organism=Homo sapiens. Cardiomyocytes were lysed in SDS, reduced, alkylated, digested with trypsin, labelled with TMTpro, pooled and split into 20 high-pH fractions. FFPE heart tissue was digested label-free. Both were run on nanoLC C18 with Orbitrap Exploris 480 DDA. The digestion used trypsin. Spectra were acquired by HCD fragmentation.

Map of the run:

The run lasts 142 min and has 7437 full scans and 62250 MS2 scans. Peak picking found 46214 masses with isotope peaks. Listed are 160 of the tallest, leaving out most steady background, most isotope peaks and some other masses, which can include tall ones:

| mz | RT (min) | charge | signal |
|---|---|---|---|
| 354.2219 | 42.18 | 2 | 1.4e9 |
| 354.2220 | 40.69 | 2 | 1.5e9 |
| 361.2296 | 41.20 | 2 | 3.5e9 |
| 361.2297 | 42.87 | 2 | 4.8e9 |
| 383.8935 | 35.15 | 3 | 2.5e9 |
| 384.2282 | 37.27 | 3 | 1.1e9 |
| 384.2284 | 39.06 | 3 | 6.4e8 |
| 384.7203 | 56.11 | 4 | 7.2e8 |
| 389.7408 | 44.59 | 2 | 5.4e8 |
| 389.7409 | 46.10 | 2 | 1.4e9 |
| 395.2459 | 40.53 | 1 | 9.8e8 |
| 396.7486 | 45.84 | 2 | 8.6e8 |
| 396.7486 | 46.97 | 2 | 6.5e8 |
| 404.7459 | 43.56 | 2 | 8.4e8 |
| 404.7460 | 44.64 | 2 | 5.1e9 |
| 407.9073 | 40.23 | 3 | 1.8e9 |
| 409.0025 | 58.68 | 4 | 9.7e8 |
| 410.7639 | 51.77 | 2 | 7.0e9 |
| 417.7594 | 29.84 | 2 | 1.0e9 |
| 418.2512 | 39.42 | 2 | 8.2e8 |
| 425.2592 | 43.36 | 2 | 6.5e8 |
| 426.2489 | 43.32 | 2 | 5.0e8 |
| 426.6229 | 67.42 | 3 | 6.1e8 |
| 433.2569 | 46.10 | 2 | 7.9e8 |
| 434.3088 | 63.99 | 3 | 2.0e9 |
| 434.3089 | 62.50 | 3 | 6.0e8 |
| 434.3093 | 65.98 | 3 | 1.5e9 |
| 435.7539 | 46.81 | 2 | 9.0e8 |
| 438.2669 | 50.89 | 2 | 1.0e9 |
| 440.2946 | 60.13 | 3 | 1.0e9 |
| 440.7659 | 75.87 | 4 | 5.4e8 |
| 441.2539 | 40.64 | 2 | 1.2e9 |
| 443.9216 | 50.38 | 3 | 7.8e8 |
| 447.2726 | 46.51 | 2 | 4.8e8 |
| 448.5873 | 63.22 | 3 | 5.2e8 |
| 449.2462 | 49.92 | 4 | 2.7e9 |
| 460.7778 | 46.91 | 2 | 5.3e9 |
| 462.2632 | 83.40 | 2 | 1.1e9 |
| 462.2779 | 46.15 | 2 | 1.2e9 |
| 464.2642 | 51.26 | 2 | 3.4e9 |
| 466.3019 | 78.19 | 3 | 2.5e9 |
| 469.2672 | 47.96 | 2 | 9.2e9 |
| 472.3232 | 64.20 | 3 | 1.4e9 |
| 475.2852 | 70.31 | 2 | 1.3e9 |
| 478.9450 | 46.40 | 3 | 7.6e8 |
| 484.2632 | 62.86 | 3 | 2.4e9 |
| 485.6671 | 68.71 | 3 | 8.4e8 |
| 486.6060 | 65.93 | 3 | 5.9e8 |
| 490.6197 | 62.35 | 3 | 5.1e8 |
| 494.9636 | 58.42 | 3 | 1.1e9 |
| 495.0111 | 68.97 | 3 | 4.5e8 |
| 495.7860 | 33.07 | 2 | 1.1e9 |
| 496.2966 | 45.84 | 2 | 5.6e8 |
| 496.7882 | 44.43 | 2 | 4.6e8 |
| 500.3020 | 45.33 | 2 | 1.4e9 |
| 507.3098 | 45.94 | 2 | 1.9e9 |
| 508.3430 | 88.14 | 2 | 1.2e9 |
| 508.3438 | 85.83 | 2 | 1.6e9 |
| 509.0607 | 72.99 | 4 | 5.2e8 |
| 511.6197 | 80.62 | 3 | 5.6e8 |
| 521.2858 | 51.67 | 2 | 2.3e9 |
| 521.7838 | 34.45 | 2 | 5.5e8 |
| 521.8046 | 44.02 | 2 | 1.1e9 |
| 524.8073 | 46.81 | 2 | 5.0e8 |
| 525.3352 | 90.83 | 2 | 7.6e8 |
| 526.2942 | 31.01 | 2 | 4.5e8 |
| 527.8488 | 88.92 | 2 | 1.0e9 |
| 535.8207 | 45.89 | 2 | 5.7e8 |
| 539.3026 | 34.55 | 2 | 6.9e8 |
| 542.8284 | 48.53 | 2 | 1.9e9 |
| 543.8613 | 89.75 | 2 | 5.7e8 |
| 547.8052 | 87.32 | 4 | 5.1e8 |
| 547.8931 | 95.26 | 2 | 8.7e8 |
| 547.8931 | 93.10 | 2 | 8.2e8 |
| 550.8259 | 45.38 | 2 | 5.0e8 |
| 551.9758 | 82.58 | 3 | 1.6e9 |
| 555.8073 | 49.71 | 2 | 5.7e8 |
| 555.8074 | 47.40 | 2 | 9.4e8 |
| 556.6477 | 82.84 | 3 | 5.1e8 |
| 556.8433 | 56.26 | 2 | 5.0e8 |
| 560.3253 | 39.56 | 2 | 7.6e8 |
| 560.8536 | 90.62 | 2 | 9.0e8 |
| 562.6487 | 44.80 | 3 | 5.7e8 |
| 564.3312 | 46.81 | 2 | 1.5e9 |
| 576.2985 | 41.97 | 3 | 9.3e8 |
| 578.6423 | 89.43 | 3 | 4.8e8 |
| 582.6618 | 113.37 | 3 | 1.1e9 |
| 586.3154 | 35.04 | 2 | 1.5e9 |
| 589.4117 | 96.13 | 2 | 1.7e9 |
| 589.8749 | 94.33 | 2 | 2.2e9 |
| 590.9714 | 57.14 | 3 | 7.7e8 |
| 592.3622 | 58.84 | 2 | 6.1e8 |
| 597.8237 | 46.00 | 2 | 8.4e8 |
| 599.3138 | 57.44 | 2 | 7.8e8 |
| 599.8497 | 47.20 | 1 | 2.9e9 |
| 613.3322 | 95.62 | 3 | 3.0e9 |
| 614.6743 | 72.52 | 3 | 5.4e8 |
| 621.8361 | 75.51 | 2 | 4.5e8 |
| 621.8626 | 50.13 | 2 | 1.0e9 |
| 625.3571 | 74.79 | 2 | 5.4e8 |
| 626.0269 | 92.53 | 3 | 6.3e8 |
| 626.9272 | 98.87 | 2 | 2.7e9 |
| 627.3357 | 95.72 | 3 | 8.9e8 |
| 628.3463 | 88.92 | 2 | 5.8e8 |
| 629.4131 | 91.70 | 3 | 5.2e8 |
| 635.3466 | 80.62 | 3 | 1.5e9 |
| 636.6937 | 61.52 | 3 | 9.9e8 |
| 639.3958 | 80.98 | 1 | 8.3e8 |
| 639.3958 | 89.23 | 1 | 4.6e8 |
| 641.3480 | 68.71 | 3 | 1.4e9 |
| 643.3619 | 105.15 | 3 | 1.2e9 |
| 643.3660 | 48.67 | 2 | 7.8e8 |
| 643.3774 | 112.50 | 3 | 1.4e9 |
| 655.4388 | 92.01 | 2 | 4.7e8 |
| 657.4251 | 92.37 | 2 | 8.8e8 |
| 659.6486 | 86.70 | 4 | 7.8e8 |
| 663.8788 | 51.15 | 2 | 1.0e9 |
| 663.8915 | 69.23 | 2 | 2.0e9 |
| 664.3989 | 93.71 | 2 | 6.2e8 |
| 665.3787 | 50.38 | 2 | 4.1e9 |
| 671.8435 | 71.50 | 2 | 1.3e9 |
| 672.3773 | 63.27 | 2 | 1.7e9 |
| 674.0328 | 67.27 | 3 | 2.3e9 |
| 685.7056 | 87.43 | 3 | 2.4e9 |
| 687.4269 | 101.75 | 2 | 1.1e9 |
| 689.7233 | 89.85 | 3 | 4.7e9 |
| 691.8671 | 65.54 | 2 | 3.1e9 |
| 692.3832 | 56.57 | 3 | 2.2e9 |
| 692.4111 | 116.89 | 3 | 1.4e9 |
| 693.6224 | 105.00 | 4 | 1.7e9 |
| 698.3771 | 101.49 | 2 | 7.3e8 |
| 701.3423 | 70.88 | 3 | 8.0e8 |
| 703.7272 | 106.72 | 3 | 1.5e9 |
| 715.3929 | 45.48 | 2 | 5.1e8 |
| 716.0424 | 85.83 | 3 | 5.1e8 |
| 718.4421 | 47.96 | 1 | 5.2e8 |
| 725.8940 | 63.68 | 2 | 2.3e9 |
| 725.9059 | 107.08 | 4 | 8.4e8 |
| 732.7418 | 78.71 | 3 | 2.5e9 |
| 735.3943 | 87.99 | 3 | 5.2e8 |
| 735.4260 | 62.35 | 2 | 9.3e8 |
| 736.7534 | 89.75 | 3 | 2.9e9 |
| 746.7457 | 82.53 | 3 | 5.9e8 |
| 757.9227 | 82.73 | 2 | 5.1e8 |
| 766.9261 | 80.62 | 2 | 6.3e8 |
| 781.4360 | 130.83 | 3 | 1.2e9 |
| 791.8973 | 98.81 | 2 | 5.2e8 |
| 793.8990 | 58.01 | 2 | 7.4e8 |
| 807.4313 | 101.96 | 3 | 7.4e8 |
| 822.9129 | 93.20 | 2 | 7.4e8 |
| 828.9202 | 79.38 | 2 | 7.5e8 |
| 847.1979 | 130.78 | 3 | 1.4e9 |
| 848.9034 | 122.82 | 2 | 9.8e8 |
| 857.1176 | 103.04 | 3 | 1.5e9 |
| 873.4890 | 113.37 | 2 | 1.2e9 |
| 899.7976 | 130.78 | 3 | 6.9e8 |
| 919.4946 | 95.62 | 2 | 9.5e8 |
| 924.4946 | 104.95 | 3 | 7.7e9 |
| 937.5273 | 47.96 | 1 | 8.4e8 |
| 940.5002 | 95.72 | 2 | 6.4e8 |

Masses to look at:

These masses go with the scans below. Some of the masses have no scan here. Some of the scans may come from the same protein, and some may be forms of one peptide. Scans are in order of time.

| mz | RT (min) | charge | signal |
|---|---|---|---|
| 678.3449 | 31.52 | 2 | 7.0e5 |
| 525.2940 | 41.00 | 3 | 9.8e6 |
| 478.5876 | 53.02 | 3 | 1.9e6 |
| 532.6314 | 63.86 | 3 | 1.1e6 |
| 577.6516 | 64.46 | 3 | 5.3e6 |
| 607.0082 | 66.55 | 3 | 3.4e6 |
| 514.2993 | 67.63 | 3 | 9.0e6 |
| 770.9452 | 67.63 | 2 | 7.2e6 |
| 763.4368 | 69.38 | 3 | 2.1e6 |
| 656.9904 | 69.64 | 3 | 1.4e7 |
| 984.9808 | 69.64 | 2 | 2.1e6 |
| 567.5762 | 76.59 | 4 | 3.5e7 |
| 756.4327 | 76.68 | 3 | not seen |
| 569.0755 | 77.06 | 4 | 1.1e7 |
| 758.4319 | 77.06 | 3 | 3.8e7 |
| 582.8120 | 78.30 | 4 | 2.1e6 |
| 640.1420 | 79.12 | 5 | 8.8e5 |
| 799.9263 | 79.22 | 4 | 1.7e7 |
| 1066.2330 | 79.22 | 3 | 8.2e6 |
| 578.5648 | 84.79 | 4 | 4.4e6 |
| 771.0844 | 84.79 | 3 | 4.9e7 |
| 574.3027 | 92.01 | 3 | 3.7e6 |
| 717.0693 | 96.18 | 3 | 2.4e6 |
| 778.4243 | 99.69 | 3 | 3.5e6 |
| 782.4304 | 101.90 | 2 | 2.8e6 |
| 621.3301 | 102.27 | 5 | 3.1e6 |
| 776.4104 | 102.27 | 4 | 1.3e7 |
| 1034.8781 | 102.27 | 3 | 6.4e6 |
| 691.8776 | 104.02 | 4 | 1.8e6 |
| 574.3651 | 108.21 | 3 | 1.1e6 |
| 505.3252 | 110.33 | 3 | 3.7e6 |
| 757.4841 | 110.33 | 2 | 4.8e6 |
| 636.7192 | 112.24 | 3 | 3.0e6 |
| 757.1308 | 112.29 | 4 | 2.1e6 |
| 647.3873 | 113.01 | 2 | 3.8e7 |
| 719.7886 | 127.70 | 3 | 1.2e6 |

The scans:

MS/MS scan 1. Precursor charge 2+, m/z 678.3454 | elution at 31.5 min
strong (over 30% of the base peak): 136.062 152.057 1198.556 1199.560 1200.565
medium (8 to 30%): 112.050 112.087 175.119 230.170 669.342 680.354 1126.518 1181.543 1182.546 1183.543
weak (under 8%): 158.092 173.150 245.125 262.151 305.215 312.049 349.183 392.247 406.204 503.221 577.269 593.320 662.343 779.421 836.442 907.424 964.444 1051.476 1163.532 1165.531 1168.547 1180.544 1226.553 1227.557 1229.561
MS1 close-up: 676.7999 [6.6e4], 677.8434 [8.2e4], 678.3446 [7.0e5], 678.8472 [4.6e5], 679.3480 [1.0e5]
Peaks accounted for:
175.119 y1
262.151 y2
349.183 y3
406.204 y4
577.269 y6
907.424 y10
964.444 y11
392.247 b1
593.320 b4
680.354 b5
779.421 b6
836.442 b7
158.092 y1-NH3
245.125 y2-NH3
503.221 y5-NH3
662.343 b5-H2O
669.342 precursor-H2O^2
112.087 immonium R-NH3
305.215 tag ion
Peptide candidates: {"(tmtpro)-SGSGSVGNGSSR": "99%"}
Protein: Bcl-2-associated transcription factor 1 (BCLAF1, Q9NYF8)

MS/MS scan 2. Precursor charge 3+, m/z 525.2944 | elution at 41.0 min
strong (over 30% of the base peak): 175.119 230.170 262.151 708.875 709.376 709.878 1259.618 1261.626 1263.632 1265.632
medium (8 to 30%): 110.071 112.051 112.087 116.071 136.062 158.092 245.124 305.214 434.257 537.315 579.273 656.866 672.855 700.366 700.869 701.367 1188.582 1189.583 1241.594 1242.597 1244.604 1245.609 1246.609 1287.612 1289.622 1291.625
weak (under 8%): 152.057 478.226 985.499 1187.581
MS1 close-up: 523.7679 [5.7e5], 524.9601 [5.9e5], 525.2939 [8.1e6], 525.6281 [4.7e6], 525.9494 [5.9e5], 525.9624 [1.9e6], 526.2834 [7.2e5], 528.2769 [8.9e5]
Peaks accounted for:
175.119 y1
262.151 y2
478.226 y4
579.273 y5
434.257 b1
656.866 b6^2
158.092 y1-NH3
245.124 y2-NH3
112.087 immonium R-NH3
305.214 tag ion
Peptide candidates: {"(tmtpro)-EK(tmtpro)ETSESR": "99%"}
Protein: Band 4.1-like protein 2 (EPB41L2, O43491)

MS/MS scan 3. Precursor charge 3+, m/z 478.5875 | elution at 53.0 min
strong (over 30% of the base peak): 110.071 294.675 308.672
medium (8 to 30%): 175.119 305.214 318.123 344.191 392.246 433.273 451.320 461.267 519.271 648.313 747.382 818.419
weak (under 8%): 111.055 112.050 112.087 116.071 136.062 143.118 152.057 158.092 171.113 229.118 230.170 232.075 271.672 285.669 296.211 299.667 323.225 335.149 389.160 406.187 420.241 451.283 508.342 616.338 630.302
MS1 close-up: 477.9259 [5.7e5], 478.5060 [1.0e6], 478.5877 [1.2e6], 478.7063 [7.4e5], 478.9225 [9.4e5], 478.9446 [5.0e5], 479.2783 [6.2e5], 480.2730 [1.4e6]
Peaks accounted for:
175.119 y1
335.149 y2
406.187 y3
519.271 y4
648.313 y5
747.382 y6
818.419 y7
392.246 b1
616.338 b3
308.672 b3^2
344.191 b4^2
158.092 y1-NH3
318.123 y2-NH3
389.160 y3-NH3
630.302 y5-H2O
461.267 b2-H2O
299.667 b3-H2O^2
451.283 a2
143.118 AV-CO internal
171.113 AV internal
229.118 VE internal
232.075 AC(cam) internal
110.071 immonium H
112.087 immonium R-NH3
305.214 tag ion
Peptide candidates: {"(tmtpro)-SSHAVELAC(cam)R": "99%"}
Protein: Ataxin-10 (ATXN10, Q9UBB4)

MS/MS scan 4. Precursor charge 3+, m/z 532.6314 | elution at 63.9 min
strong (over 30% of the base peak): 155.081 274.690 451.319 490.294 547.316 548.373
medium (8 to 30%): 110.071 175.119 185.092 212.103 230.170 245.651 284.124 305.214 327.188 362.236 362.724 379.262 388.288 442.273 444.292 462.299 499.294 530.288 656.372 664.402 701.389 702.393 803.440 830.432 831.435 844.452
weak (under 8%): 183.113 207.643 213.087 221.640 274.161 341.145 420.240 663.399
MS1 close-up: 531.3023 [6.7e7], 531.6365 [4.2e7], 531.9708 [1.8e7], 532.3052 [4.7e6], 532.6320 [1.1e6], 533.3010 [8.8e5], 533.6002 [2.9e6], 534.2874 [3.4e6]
Peaks accounted for:
175.119 y1
444.292 y4
656.372 y6
844.452 y8
442.273 b1
221.640 b1^2
499.294 b2
327.188 b4^2
420.240 b6^2
110.071 immonium H
305.214 tag ion
Peptide candidates: {"(tmtpro)-HGPGVSTPDVAVR": "99%"}
Protein: Neogenin (NEO1, Q92859)
Probably mixed in: (tmtpro)-GQGPGEVDPK(tmtpro), charge 3, m/z 531.30; its peaks: y1 451.319, b2 490.294, b3 547.316, y2 548.373, y3 663.399, b5 701.389, b6 830.432

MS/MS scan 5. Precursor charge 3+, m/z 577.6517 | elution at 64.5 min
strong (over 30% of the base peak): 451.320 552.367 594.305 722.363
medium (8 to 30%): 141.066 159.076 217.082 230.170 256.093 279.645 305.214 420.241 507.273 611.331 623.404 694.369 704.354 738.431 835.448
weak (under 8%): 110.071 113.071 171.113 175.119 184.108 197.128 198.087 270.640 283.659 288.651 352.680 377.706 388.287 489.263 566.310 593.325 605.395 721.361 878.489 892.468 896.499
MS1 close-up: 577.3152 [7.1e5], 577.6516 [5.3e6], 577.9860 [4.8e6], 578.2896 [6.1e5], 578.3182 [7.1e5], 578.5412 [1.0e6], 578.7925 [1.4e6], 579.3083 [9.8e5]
Peaks accounted for:
451.320 y1
552.367 y2
623.404 y3
738.431 y4
896.499 y6
420.241 b1
507.273 b2
594.305 b3
722.363 b4
835.448 b5
892.468 b6
605.395 y3-H2O
878.489 y6-H2O
489.263 b2-H2O
704.354 b4-H2O
566.310 a3
694.369 a4
141.066 GT-H2O internal
159.076 GT internal
171.113 LG internal
217.082 TD internal
305.214 tag ion
Peptide candidates: {"(tmtpro)-DSSQLGTDATK(tmtpro)": "99%"}
Protein: Band 4.1-like protein 2 (EPB41L2, O43491)

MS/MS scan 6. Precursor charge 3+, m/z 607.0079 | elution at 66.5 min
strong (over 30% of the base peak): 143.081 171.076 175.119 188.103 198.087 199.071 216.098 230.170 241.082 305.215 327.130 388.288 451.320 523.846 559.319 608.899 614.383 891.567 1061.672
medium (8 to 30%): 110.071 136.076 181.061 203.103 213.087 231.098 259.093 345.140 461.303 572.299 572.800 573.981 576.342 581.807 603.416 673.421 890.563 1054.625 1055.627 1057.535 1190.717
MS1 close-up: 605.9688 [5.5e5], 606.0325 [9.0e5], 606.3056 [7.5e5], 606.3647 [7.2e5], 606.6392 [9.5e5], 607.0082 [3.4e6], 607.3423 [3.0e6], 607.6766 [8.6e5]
Peaks accounted for:
451.320 y1
614.383 y2
523.846 y3^2
608.899 y5^2
673.421 y6^2
216.098 b2
345.140 b3
198.087 b2-H2O
199.071 b2-NH3
327.130 b3-H2O
188.103 a2
203.103 TE-CO internal
213.087 TE-H2O internal
231.098 TE internal
241.082 EE-H2O internal
259.093 EE internal
603.416 GLK(tmtpro) internal
136.076 immonium Y
305.215 tag ion
Peptide candidates: {"NTEEEGLK(tmtpro)YK(tmtpro)": "99%"}
Protein: Bcl-2-associated transcription factor 1 (BCLAF1, Q9NYF8)

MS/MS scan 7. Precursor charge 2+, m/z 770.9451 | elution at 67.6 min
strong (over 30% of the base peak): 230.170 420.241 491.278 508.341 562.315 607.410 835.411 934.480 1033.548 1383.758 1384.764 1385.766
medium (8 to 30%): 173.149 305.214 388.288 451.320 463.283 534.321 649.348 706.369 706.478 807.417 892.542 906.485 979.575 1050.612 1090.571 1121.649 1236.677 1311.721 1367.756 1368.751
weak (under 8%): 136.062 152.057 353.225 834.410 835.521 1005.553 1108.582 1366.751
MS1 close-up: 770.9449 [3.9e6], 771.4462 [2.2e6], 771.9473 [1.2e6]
Peaks accounted for:
451.320 y1
508.341 y2
607.410 y3
706.478 y4
835.521 y5
892.542 y6
979.575 y7
1050.612 y8
1121.649 y9
420.241 b1
491.278 b2
562.315 b3
649.348 b4
706.369 b5
835.411 b6
934.480 b7
1033.548 b8
1090.571 b9
463.283 a2
534.321 a3
807.417 a6
906.485 a7
1005.553 a8
305.214 tag ion
Peptide candidates: {"(tmtpro)-DAASGEVVGK(tmtpro)": "99%"}
Protein: Thimet oligopeptidase (THOP1, P52888)

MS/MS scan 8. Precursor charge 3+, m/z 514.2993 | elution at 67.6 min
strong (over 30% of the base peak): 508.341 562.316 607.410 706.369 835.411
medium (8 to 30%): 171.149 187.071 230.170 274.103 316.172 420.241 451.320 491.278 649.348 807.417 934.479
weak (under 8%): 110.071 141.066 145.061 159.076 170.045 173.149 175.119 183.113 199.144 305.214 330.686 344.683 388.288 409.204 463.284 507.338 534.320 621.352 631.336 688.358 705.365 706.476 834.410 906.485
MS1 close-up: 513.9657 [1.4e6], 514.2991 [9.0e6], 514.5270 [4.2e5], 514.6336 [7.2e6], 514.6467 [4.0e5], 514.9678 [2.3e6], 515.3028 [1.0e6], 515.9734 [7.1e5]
The same neutral mass as scan 7, at another charge and at about the same time. Recurring here: scan 7's b4, b5, b6, b7, y1, y2, y3 and y4.
Peaks accounted for:
451.320 y1
508.341 y2
607.410 y3
706.476 y4
420.241 b1
491.278 b2
562.316 b3
649.348 b4
706.369 b5
835.411 b6
934.479 b7
631.336 b4-H2O
688.358 b5-H2O
463.284 a2
534.320 a3
621.352 a4
807.417 a6
906.485 a7
141.066 AS-H2O internal
145.061 SG internal
159.076 AS internal
171.149 VV-CO internal
187.071 GE internal
199.144 VV internal
274.103 SGE internal
305.214 tag ion
Peptide candidates: {"(tmtpro)-DAASGEVVGK(tmtpro)": "99%"}
Protein: Thimet oligopeptidase (THOP1, P52888)

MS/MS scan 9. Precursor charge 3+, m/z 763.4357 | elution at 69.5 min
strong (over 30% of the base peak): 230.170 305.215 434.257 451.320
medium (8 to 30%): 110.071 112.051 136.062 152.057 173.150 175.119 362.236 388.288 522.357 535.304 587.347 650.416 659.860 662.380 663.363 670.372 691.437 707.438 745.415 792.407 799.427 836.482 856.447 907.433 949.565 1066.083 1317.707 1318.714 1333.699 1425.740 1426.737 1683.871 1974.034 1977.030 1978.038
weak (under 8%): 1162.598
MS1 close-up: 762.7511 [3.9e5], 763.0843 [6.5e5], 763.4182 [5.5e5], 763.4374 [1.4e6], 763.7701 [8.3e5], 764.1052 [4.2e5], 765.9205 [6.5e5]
Peaks accounted for:
451.320 y1
522.357 y2
650.416 y4
707.438 y5
836.482 y6
949.565 y7
691.437 y8^2
434.257 b1
535.304 b2
663.363 b3
792.407 b4
907.433 b5
670.372 b6^2
305.215 tag ion
Peptide candidates: {"(tmtpro)-ETQEDK(tmtpro)LEGGAAK(tmtpro)": "99%"}
Protein: Band 4.1-like protein 2 (EPB41L2, O43491)

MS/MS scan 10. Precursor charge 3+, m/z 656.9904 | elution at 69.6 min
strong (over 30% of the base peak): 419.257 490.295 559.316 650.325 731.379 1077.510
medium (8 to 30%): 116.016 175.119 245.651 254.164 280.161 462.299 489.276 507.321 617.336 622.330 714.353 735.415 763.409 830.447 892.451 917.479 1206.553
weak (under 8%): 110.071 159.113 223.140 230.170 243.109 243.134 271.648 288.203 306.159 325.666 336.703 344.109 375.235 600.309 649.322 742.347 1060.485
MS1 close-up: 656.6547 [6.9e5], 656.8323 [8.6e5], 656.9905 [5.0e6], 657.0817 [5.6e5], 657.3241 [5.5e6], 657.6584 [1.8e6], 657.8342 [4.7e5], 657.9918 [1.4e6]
Peaks accounted for:
175.119 y1
288.203 y2
375.235 y3
489.276 y4
617.336 y5
731.379 y6
830.447 y7
917.479 y8
1077.510 y9
1206.553 y10
419.257 b1
490.295 b2
650.325 b3
763.409 b4
892.451 b5
600.309 y5-NH3
714.353 y6-NH3
1060.485 y9-NH3
462.299 a2
622.330 a3
735.415 a4
243.109 NQ internal
243.134 IE internal
Peptide candidates: {"(tmtpro)-NAC(cam)IEC(cam)SVNQNSIR": "99%"}
Protein: Ataxin-10 (ATXN10, Q9UBB4)

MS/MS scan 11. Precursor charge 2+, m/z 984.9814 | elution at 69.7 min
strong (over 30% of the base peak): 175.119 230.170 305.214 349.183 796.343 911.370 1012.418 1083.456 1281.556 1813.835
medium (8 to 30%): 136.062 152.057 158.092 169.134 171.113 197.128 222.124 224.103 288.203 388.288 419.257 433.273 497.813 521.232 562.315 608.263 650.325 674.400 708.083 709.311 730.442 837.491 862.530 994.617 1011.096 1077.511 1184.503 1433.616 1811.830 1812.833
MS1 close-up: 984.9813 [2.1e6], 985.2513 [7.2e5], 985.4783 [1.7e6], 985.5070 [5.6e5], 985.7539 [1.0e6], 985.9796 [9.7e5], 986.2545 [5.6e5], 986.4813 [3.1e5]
The same neutral mass as scan 10, in a different charge state and at about the same time. The peaks in common include that scan's b1, b3, y1, y2 and y9.
Peaks accounted for:
175.119 y1
288.203 y2
1077.511 y9
419.257 b1
650.325 b3
158.092 y1-NH3
305.214 tag ion
Peptide candidates: {"(tmtpro)-NAC(cam)IEC(cam)SVNQNSIR": "90%"}
Protein: Ataxin-10 (ATXN10, Q9UBB4)

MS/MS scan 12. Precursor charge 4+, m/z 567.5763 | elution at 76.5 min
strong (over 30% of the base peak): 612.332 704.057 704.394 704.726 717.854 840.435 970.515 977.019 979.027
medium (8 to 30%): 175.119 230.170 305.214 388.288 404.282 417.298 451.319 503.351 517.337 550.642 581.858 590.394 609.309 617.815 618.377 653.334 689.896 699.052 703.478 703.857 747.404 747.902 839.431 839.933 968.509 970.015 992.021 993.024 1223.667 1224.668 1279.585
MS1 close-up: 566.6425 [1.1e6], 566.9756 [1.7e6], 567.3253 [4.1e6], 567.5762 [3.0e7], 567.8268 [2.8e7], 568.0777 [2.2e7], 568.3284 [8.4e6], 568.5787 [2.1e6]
Peaks accounted for:
451.319 y1
417.298 y4^2
517.337 y6^2
581.858 y7^2
689.896 y9^2
747.404 y10^2
550.642 y11^3
404.282 b1
503.351 b2
618.377 b3
617.815 b8^2
653.334 b9^2
717.854 b10^2
703.478 y3-NH3
305.214 tag ion
747.902 y10^2 iso1
Peptide candidates: {"(tmtpro)-VVDRDSEEAEIIRK(tmtpro)": "99%"}
Protein: Poly [ADP-ribose] polymerase 1 (PARP1, P09874)

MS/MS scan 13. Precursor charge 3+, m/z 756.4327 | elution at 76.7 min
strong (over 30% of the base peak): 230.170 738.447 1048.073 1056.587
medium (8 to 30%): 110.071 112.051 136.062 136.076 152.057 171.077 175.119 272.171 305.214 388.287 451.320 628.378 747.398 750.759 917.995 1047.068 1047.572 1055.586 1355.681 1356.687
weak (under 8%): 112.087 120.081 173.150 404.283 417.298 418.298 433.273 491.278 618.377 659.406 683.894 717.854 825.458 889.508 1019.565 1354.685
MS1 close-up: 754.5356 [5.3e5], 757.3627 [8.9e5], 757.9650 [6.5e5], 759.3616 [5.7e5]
Same neutral mass as scan 12, at another charge and at about the same time. Recurring here: scan 12's b1, b3, b10^2, y1 and y4^2.
Peaks accounted for:
451.320 y1
417.298 y4^2
825.458 y11^2
404.283 b1
618.377 b3
889.508 b5
717.854 b10^2
750.759 precursor-NH3^3
112.087 immonium R-NH3
305.214 tag ion
Peptide candidates: {"(tmtpro)-VVDRDSEEAEIIRK(tmtpro)": "90%"}
Protein: Poly [ADP-ribose] polymerase 1 (PARP1, P09874)

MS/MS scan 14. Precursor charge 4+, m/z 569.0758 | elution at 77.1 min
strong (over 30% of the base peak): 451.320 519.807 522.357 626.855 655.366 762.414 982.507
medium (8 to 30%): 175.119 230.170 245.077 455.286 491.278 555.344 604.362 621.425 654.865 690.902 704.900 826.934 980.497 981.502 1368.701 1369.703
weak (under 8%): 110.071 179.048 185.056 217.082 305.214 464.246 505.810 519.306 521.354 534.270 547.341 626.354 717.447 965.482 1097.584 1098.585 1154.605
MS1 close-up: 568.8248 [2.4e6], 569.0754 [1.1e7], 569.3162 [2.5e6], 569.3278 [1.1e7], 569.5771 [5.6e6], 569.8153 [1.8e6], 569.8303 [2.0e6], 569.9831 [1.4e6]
Peaks accounted for:
451.320 y1
522.357 y2
621.425 y3
455.286 b3^2
519.807 b4^2
626.855 b6^2
655.366 b7^2
704.900 b8^2
762.414 b9^2
826.934 b10^2
217.082 DE-CO internal
245.077 DE internal
305.214 tag ion
Peptide candidates: {"(tmtpro)-K(tmtpro)GDEVDGVDEVAK(tmtpro)": "99%"}
Protein: Poly [ADP-ribose] polymerase 1 (PARP1, P09874)

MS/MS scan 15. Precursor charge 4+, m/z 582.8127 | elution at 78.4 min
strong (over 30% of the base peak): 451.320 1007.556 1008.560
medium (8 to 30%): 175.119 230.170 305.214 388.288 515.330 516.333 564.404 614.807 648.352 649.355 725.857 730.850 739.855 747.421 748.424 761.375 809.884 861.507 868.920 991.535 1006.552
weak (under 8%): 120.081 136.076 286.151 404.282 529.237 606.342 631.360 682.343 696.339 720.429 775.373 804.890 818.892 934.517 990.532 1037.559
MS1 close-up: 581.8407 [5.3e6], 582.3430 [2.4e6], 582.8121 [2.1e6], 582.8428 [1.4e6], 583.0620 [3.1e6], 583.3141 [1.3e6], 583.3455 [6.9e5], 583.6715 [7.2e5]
Peaks accounted for:
451.320 y1
564.404 y2
529.237 b4
614.807 b10^2
696.339 b11^2
739.855 b12^2
775.373 b13^2
818.892 b14^2
730.850 b12-H2O^2
809.884 b14-H2O^2
120.081 immonium F
136.076 immonium Y
305.214 tag ion
Peptide candidates: {"NREELGFRPEYSASQLK(tmtpro)": "99%"}
Protein: Poly [ADP-ribose] polymerase 1 (PARP1, P09874)

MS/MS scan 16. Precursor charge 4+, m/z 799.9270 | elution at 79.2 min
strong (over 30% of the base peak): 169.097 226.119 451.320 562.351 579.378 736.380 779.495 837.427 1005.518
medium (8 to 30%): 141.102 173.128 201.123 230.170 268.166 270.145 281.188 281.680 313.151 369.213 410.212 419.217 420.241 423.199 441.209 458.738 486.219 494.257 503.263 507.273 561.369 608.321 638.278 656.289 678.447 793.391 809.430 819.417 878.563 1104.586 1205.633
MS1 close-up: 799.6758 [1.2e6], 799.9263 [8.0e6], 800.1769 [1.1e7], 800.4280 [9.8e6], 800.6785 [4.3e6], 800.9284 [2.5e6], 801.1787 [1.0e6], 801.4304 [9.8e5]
Peaks accounted for:
451.320 y1
579.378 y2
678.447 y3
779.495 y4
878.563 y5
420.241 b1
507.273 b2
608.321 b3
736.380 b4
837.427 b5
1005.518 b7
1104.586 b8
1205.633 b9
561.369 y2-H2O
562.351 y2-NH3
281.680 y2-NH3^2
819.417 b5-H2O
809.430 a5
141.102 PA-CO internal
169.097 PA internal
173.128 VT-CO internal
201.123 VT internal
226.119 PQ internal
268.166 PAV internal
270.145 TPA internal
313.151 PQS internal
369.213 TPAV internal
441.209 PQSQ internal
486.219 PATTD internal
Peptide candidates: {"(tmtpro)-DSTQTPAVTPQSQPATTDSTVTVQK(tmtpro)": "99%"}
Protein: Carnitine O-palmitoyltransferase 2, mitochondrial (CPT2, P23786)

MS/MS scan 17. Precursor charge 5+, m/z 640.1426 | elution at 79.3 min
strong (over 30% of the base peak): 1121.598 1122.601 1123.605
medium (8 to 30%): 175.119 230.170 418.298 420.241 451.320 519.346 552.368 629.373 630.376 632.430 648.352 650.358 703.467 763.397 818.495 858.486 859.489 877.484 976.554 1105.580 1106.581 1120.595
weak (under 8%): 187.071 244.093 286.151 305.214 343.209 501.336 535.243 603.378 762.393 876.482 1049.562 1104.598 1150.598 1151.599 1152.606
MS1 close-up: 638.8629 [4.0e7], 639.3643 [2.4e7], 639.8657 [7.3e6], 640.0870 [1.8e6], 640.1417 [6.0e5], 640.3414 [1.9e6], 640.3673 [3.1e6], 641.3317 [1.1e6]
The same neutral mass as scan 16, at another charge and at about the same time. Recurring here: that scan's b1, b8 and y1.
Peaks accounted for:
451.320 y1
420.241 b1
1104.598 b8
1123.605 y19-NH3^2
305.214 tag ion
Peptide candidates: {"(tmtpro)-DSTQTPAVTPQSQPATTDSTVTVQK(tmtpro)": "60%", "(tmtpro)-LSRLHNQQALSSSIEEGLRMQAMHR": "10%"}
Protein: Carnitine O-palmitoyltransferase 2, mitochondrial (CPT2, P23786), if the peptide is right

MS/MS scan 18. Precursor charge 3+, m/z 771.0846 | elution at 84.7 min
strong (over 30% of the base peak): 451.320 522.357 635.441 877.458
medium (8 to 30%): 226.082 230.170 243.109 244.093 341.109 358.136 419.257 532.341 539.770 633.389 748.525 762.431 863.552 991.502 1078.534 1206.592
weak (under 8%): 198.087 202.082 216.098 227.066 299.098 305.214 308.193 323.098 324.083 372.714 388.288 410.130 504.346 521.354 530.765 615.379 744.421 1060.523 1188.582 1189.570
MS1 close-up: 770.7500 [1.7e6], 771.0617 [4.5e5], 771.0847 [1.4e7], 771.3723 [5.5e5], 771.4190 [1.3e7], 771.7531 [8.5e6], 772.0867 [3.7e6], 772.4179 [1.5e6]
Peaks accounted for:
451.320 y1
522.357 y2
635.441 y3
748.525 y4
863.552 y5
419.257 b1
532.341 b2
633.389 b3
762.431 b4
877.458 b5
991.502 b6
1078.534 b7
1206.592 b8
615.379 b3-H2O
744.421 b4-H2O
1060.523 b7-H2O
1188.582 b8-H2O
1189.570 b8-NH3
504.346 a2
198.087 SQ-H2O internal
202.082 NS internal
216.098 SQ internal
243.109 QN internal
244.093 QD internal
358.136 NQD internal
305.214 tag ion
Peptide candidates: {"(tmtpro)-NLTEDNSQNQDLIAK(tmtpro)": "99%"}
Protein: Ataxin-10 (ATXN10, Q9UBB4)

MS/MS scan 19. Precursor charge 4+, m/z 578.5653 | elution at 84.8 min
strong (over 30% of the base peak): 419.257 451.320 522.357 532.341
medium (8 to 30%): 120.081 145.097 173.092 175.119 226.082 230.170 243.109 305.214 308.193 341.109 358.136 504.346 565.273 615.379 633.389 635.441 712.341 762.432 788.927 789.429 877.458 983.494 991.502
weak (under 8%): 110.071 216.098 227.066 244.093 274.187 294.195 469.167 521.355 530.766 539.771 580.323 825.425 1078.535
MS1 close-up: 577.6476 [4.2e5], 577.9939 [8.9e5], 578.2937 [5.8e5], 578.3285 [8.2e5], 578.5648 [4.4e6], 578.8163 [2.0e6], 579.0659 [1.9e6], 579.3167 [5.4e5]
The same neutral mass as scan 18, at another charge and at about the same time. Shared peaks include scan 18's b3, b4, b5, b6, b7, y1, y2 and y3.
Peaks accounted for:
451.320 y1
522.357 y2
635.441 y3
419.257 b1
532.341 b2
633.389 b3
762.432 b4
877.458 b5
991.502 b6
1078.535 b7
615.379 b3-H2O
504.346 a2
216.098 SQ internal
243.109 QN internal
244.093 QD internal
358.136 NQD internal
305.214 tag ion
Peptide candidates: {"(tmtpro)-NLTEDNSQNQDLIAK(tmtpro)": "99%"}
Protein: Ataxin-10 (ATXN10, Q9UBB4)

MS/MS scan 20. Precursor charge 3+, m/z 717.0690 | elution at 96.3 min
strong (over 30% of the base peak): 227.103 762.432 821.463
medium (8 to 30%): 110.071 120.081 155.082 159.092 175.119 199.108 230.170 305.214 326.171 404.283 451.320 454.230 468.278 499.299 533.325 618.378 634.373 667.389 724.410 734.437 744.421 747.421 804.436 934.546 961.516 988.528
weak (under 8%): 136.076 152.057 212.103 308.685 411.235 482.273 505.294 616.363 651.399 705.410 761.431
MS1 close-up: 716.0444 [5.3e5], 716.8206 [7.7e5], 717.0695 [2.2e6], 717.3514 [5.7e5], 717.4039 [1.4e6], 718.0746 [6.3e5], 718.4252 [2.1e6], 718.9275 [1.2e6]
Peaks accounted for:
175.119 y1
499.299 y4
667.389 y6
724.410 y7
821.463 y8
411.235 y8^2
934.546 y9
404.283 b1
533.325 b2
634.373 b3
762.432 b4
988.528 b6
482.273 y4-NH3
804.436 y8-NH3
616.363 b3-H2O
744.421 b4-H2O
734.437 a4
155.082 PG internal
199.108 PE-CO internal
212.103 PN internal
227.103 PE internal
326.171 PEV internal
454.230 QPEV internal
305.214 tag ion
Peptide candidates: {"(tmtpro)-VETQPEVQLPGPAPNLR": "99%"}
Protein: Neogenin (NEO1, Q92859)

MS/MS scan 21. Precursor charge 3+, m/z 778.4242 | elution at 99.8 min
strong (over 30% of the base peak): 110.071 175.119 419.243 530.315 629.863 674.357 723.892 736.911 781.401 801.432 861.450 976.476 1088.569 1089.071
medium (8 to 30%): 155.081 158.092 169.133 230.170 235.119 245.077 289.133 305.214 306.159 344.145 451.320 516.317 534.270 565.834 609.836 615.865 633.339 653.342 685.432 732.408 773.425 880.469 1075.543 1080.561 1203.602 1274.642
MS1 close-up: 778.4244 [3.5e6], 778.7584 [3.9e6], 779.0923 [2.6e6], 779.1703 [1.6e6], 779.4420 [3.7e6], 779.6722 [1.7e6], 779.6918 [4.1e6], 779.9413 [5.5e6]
Peaks accounted for:
175.119 y1
306.159 y2
419.243 y3
534.270 y4
633.339 y5
732.408 y6
861.450 y7
976.476 y8
1075.543 y9
1203.602 y10
1274.642 y11
530.315 b6^2
565.834 b7^2
629.863 b8^2
736.911 b10^2
801.432 b11^2
158.092 y1-NH3
289.133 y2-NH3
685.432 b3-NH3
245.077 DE internal
344.145 VDE internal
305.214 tag ion
Peptide candidates: {"(tmtpro)-RLQQTQAQVDEVVDIMR": "99%"}
Protein: Vesicle-associated membrane protein 2 (VAMP2, P63027)

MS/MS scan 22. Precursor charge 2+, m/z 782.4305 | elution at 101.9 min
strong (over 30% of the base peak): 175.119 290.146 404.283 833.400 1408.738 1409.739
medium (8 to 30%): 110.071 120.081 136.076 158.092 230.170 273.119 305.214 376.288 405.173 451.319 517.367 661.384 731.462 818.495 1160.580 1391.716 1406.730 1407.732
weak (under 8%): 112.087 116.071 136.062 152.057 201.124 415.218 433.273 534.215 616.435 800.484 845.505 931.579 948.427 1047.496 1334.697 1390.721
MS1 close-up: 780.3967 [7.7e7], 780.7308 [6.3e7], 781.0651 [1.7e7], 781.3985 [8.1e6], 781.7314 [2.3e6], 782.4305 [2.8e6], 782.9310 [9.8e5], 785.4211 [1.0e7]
Peaks accounted for:
175.119 y1
290.146 y2
405.173 y3
534.215 y4
833.400 y7
948.427 y8
1047.496 y9
1160.580 y10
404.283 b1
517.367 b2
616.435 b3
731.462 b4
818.495 b5
931.579 b6
158.092 y1-NH3
273.119 y2-NH3
800.484 b5-H2O
376.288 a1
201.124 SL internal
415.218 LVDS internal
112.087 immonium R-NH3
305.214 tag ion
Peptide candidates: {"(tmtpro)-VLVDSLVEDDR": "99%"}
Protein: Nuclear pore complex protein Nup205 (NUP205, Q92621)

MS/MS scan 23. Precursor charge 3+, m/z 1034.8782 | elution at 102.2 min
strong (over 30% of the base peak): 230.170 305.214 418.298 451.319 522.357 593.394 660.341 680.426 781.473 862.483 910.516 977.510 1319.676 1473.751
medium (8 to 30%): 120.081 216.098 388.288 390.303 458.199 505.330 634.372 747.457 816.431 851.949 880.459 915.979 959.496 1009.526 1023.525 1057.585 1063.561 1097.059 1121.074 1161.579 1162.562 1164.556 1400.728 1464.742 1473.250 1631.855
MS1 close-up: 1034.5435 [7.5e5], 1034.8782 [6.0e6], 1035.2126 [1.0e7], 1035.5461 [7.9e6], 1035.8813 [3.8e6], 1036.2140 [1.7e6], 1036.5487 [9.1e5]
Peaks accounted for:
451.319 y1
522.357 y2
593.394 y3
680.426 y4
781.473 y5
910.516 y6
1057.585 y7
1400.728 y11
1063.561 y18^2
1121.074 y19^2
418.298 b1
505.330 b2
634.372 b3
747.457 b4
862.483 b5
977.510 b6
1319.676 b9
660.341 b9^2
1631.855 b12
816.431 b12^2
851.949 b13^2
880.459 b14^2
915.979 b15^2
959.496 b16^2
1023.525 b17^2
1097.059 b18^2
1161.579 b19^2
390.303 a1
216.098 SQ internal
458.199 DDRA internal
120.081 immonium F
305.214 tag ion
Peptide candidates: {"(tmtpro)-LSELDDRADALQAGASQFETSAAK(tmtpro)": "99%"}
Protein: Vesicle-associated membrane protein 2 (VAMP2, P63027) (or a close relative)

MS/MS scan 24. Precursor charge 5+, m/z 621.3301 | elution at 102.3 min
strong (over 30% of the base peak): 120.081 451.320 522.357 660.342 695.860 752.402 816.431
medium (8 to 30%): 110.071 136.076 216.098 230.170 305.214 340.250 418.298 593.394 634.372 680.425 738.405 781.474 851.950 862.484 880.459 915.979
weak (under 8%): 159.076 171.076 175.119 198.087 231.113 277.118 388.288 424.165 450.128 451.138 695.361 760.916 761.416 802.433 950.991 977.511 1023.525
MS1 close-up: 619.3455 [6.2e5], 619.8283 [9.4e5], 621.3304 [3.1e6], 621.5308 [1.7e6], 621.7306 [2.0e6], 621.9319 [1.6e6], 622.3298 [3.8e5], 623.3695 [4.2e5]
The same neutral mass as scan 23, in a different charge state and at about the same time. Recurring here: scan 23's b14^2, b15^2, b17^2, y1, y2, y3, y4 and y5.
Peaks accounted for:
451.320 y1
522.357 y2
593.394 y3
680.425 y4
781.474 y5
418.298 b1
634.372 b3
862.484 b5
977.511 b6
660.342 b9^2
695.860 b10^2
752.402 b11^2
816.431 b12^2
851.950 b13^2
880.459 b14^2
915.979 b15^2
1023.525 b17^2
950.991 b16-NH3^2
159.076 AS internal
198.087 SQ-H2O internal
216.098 SQ internal
277.118 FE internal
120.081 immonium F
305.214 tag ion
Peptide candidates: {"(tmtpro)-LSELDDRADALQAGASQFETSAAK(tmtpro)": "99%"}
Protein: Vesicle-associated membrane protein 2 (VAMP2, P63027) (or a close relative)

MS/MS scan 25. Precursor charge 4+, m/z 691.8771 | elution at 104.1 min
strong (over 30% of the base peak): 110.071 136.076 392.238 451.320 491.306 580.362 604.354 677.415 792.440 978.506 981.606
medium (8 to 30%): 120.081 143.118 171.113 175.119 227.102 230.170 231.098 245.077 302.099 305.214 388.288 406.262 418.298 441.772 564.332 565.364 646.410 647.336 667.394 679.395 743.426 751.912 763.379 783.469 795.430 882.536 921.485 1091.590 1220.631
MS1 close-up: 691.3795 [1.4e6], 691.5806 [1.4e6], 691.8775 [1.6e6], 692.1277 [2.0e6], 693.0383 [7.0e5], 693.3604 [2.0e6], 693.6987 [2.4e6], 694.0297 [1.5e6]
Peaks accounted for: none made
Peptide candidates: no reliable match

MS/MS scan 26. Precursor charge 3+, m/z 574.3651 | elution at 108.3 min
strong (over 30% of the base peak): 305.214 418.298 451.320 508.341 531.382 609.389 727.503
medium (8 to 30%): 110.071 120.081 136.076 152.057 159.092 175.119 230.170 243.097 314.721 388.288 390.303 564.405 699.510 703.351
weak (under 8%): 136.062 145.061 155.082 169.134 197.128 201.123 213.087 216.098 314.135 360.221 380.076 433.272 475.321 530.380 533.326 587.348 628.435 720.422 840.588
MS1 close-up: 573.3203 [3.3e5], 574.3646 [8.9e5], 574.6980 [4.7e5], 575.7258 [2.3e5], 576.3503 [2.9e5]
Peaks accounted for:
451.320 y1
508.341 y2
609.389 y3
418.298 b1
531.382 b2
628.435 b3
727.503 b4
840.588 b5
720.422 y4-NH3
360.221 y4-H2O^2
587.348 y9-NH3^2
390.303 a1
699.510 a4
145.061 GS internal
169.134 PV-CO internal
197.128 PV internal
216.098 SQ internal
305.214 tag ion
Peptide candidates: {"(tmtpro)-ILPVLGSQTGK(tmtpro)": "99%"}
Protein: Dual specificity protein phosphatase 12 (DUSP12, Q9UNI6)

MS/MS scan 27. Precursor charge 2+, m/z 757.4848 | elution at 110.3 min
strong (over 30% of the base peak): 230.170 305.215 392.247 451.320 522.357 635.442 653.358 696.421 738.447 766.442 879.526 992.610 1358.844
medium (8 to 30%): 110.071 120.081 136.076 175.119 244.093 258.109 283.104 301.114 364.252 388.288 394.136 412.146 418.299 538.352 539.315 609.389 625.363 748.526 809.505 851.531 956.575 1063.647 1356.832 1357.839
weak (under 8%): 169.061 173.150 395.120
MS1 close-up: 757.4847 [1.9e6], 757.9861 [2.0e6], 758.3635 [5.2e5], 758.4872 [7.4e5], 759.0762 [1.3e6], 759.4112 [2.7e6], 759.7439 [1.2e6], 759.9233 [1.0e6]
Peaks accounted for:
451.320 y1
522.357 y2
635.442 y3
748.526 y4
392.247 b1
539.315 b2
653.358 b3
766.442 b4
879.526 b5
992.610 b6
1063.647 b7
364.252 a1
625.363 a3
738.447 a4
851.531 a5
120.081 immonium F
305.215 tag ion
Peptide candidates: {"(tmtpro)-SFNLIIAK(tmtpro)": "99%"}
Protein: Carnitine O-palmitoyltransferase 2, mitochondrial (CPT2, P23786)

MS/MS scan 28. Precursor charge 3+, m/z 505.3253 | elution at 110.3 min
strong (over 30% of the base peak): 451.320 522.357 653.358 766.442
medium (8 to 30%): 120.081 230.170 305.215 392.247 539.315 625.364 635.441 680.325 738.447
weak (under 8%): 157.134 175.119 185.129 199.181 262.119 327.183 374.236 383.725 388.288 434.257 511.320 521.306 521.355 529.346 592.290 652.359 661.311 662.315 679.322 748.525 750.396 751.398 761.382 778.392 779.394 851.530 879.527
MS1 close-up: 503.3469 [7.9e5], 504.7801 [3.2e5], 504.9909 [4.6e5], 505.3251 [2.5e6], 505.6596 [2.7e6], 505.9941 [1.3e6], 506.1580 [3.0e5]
The same neutral mass as scan 27, at another charge and at about the same time. Recurring here: that scan's b2, b3, b4, b5, y1, y2, y3 and y4.
Peaks accounted for:
451.320 y1
522.357 y2
635.441 y3
748.525 y4
392.247 b1
539.315 b2
653.358 b3
766.442 b4
879.527 b5
521.306 b2-H2O
511.320 a2
625.364 a3
738.447 a4
851.530 a5
157.134 IA-CO internal
185.129 IA internal
262.119 FN internal
120.081 immonium F
305.215 tag ion
Peptide candidates: {"(tmtpro)-SFNLIIAK(tmtpro)": "99%"}
Protein: Carnitine O-palmitoyltransferase 2, mitochondrial (CPT2, P23786)

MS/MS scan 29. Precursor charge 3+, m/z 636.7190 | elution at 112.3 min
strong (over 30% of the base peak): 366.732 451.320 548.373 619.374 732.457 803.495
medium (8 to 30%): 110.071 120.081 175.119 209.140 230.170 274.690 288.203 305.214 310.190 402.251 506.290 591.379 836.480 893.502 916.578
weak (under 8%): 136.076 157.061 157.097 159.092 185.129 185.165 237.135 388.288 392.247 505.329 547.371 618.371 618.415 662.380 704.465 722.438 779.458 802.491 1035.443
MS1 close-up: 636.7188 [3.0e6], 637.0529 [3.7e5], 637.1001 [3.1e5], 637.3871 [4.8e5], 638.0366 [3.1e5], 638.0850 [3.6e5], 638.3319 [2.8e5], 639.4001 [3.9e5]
Peaks accounted for:
451.320 y1
548.373 y2
274.690 y2^2
722.438 y4
779.458 y5
836.480 y6
893.502 y7
392.247 b1
506.290 b2
619.374 b3
732.457 b4
803.495 b5
916.578 b6
591.379 a3
704.465 a4
157.097 VG internal
185.129 LA internal
305.214 tag ion
Peptide candidates: {"(tmtpro)-SNLLALVGGGSSPK(tmtpro)": "99%"}
Protein: WD repeat domain phosphoinositide-interacting protein 4 (WDR45, Q9Y484)

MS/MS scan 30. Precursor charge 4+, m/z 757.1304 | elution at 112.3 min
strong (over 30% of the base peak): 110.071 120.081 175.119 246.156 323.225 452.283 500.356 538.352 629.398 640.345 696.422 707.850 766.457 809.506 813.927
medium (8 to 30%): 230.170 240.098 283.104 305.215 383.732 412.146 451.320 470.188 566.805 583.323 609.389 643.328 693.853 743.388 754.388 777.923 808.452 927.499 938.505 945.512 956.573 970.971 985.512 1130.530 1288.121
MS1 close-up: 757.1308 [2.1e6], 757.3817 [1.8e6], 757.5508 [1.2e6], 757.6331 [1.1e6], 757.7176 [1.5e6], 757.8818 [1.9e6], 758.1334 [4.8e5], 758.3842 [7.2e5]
Peaks accounted for:
175.119 y1
500.356 y4
629.398 y5
766.457 y6
383.732 y6^2
938.505 y8
777.923 y13^2
927.499 y16^2
452.283 b1
583.323 b2
640.345 b3
754.388 b4
970.971 b15^2
1130.530 b18^2
110.071 immonium H
120.081 immonium F
305.215 tag ion
Peptide candidates: {"(tmtpro)-FMGNSSEDALDRELAFGDHELVIR": "99%"}
Protein: Sodium/hydrogen exchanger 6 (SLC9A6, Q92581)

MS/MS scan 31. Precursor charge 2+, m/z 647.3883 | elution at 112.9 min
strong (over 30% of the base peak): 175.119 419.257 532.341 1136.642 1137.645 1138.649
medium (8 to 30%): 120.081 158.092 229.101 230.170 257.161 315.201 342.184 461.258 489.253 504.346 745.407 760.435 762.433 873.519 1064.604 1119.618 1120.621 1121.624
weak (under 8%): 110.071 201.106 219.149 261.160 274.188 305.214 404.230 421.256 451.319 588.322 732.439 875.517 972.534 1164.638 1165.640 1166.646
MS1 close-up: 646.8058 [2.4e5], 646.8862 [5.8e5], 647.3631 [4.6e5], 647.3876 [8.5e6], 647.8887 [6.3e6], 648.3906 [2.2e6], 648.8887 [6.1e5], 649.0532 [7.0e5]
Peaks accounted for:
175.119 y1
274.188 y2
421.256 y3
762.433 y6
875.517 y7
419.257 b1
532.341 b2
760.435 b4
873.519 b5
158.092 y1-NH3
257.161 y2-NH3
404.230 y3-NH3
745.407 y6-NH3
504.346 a2
732.439 a4
342.184 IPM internal
489.253 PMLF internal
588.322 PMLFV internal
120.081 immonium F
305.214 tag ion
Peptide candidates: {"(tmtpro)-NIPMLFVR": "99%"}
Protein: U6 snRNA-associated Sm-like protein LSm3 (LSM3, P62310)

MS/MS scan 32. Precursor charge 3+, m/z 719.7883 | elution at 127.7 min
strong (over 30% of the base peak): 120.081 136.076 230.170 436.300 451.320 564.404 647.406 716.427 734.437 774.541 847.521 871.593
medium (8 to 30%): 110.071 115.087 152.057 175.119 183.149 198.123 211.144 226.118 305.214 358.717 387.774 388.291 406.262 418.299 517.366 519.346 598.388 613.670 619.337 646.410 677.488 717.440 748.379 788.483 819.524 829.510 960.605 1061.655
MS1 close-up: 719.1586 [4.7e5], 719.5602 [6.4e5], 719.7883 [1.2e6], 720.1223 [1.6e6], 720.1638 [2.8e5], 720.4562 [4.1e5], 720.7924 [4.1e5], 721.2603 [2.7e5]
Peaks accounted for:
451.320 y1
564.404 y2
677.488 y3
774.541 y4
387.774 y4^2
871.593 y5
436.300 y5^2
406.262 b1
519.346 b2
647.406 b3
734.437 b4
847.521 b5
960.605 b6
1061.655 b7
716.427 b4-H2O
829.510 b5-H2O
819.524 a5
183.149 PL-CO internal
198.123 PQ-CO internal
211.144 PL internal
226.118 PQ internal
305.214 tag ion
Peptide candidates: {"(tmtpro)-TLQSLLTPQPPLLK(tmtpro)": "99%"}
Protein: Nuclear pore complex protein Nup205 (NUP205, Q92621)

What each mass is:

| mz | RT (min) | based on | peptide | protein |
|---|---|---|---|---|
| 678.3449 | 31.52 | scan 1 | (tmtpro)-SGSGSVGNGSSR | BCLAF1 |
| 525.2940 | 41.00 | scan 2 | (tmtpro)-EK(tmtpro)ETSESR | EPB41L2 |
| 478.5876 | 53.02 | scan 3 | (tmtpro)-SSHAVELAC(cam)R | ATXN10 |
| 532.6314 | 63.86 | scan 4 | (tmtpro)-HGPGVSTPDVAVR | NEO1 |
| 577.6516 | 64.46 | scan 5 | (tmtpro)-DSSQLGTDATK(tmtpro) | EPB41L2 |
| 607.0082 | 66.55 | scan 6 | NTEEEGLK(tmtpro)YK(tmtpro) | BCLAF1 |
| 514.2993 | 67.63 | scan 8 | (tmtpro)-DAASGEVVGK(tmtpro) | THOP1 |
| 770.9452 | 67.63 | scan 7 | (tmtpro)-DAASGEVVGK(tmtpro) | THOP1 |
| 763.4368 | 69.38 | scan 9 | (tmtpro)-ETQEDK(tmtpro)LEGGAAK(tmtpro) | EPB41L2 |
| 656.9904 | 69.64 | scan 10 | (tmtpro)-NAC(cam)IEC(cam)SVNQNSIR | ATXN10 |
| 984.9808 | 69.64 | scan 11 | (tmtpro)-NAC(cam)IEC(cam)SVNQNSIR | ATXN10 |
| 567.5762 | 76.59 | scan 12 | (tmtpro)-VVDRDSEEAEIIRK(tmtpro) | PARP1 |
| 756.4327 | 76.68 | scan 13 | (tmtpro)-VVDRDSEEAEIIRK(tmtpro) | PARP1 |
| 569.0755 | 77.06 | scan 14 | (tmtpro)-K(tmtpro)GDEVDGVDEVAK(tmtpro) | PARP1 |
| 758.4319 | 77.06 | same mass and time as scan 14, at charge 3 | (tmtpro)-K(tmtpro)GDEVDGVDEVAK(tmtpro) | PARP1 |
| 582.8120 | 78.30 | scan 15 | NREELGFRPEYSASQLK(tmtpro) | PARP1 |
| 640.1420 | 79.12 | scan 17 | (tmtpro)-DSTQTPAVTPQSQPATTDSTVTVQK(tmtpro) (uncertain) | CPT2, if the peptide is right |
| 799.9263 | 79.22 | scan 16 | (tmtpro)-DSTQTPAVTPQSQPATTDSTVTVQK(tmtpro) | CPT2 |
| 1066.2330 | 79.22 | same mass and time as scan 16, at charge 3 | (tmtpro)-DSTQTPAVTPQSQPATTDSTVTVQK(tmtpro) | CPT2 |
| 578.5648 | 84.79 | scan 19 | (tmtpro)-NLTEDNSQNQDLIAK(tmtpro) | ATXN10 |
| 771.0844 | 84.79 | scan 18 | (tmtpro)-NLTEDNSQNQDLIAK(tmtpro) | ATXN10 |
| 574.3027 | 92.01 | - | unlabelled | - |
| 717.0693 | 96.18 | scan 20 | (tmtpro)-VETQPEVQLPGPAPNLR | NEO1 |
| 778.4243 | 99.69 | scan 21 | (tmtpro)-RLQQTQAQVDEVVDIMR | VAMP2 |
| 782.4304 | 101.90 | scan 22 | (tmtpro)-VLVDSLVEDDR | NUP205 |
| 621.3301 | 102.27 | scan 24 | (tmtpro)-LSELDDRADALQAGASQFETSAAK(tmtpro) | VAMP2 (or a close relative) |
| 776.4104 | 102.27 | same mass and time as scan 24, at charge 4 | (tmtpro)-LSELDDRADALQAGASQFETSAAK(tmtpro) | VAMP2 (or a close relative) |
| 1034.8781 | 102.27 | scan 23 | (tmtpro)-LSELDDRADALQAGASQFETSAAK(tmtpro) | VAMP2 (or a close relative) |
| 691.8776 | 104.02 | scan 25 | unlabelled | - |
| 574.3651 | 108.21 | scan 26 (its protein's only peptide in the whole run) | (tmtpro)-ILPVLGSQTGK(tmtpro) | DUSP12 (rests on one peptide) |
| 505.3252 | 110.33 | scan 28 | (tmtpro)-SFNLIIAK(tmtpro) | CPT2 |
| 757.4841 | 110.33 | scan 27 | (tmtpro)-SFNLIIAK(tmtpro) | CPT2 |
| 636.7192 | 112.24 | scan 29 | (tmtpro)-SNLLALVGGGSSPK(tmtpro) | WDR45 |
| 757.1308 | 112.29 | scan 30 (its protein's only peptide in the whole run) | (tmtpro)-FMGNSSEDALDRELAFGDHELVIR | SLC9A6 (rests on one peptide) |
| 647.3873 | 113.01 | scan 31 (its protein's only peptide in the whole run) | (tmtpro)-NIPMLFVR | LSM3 (rests on one peptide) |
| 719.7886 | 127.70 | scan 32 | (tmtpro)-TLQSLLTPQPPLLK(tmtpro) | NUP205 |

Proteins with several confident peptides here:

- Scans 1 and 6: 2 peptides of Bcl-2-associated transcription factor 1 (BCLAF1, Q9NYF8). These scans cover residues 272-283 and 430-439 of its 920 residues.
- Scans 2, 5 and 9: 3 peptides of Band 4.1-like protein 2 (EPB41L2, O43491). These scans cover residues 14-24, 65-72 and 179-191 of its 1005 residues.
- Scans 3, 10, 11, 18 and 19: 3 peptides of Ataxin-10 (ATXN10, Q9UBB4). These scans cover residues 57-66, 90-103 and 424-438 of its 475 residues.
- Scans 4 and 20: 2 peptides of Neogenin (NEO1, Q92859). These scans cover residues 530-546 and 615-627 of its 1461 residues.
- Scans 12, 13, 14 and 15: 3 peptides of Poly [ADP-ribose] polymerase 1 (PARP1, P09874). These scans cover residues 166-182, 209-221 and 803-816 of its 1014 residues.
- Scans 16, 27 and 28: 2 peptides of Carnitine O-palmitoyltransferase 2, mitochondrial (CPT2, P23786). These scans cover residues 355-362 and 390-414 of its 658 residues. Scan 17 may belong here too.
- Scans 21, 23 and 24: 2 peptides of Vesicle-associated membrane protein 2 (VAMP2, P63027). These scans cover residues 31-47 and 60-83 of its 116 residues. 1 of the peptides could also come from a close relative.
- Scans 22 and 32: 2 peptides of Nuclear pore complex protein Nup205 (NUP205, Q92621). These scans cover residues 1524-1548 of its 2012 residues.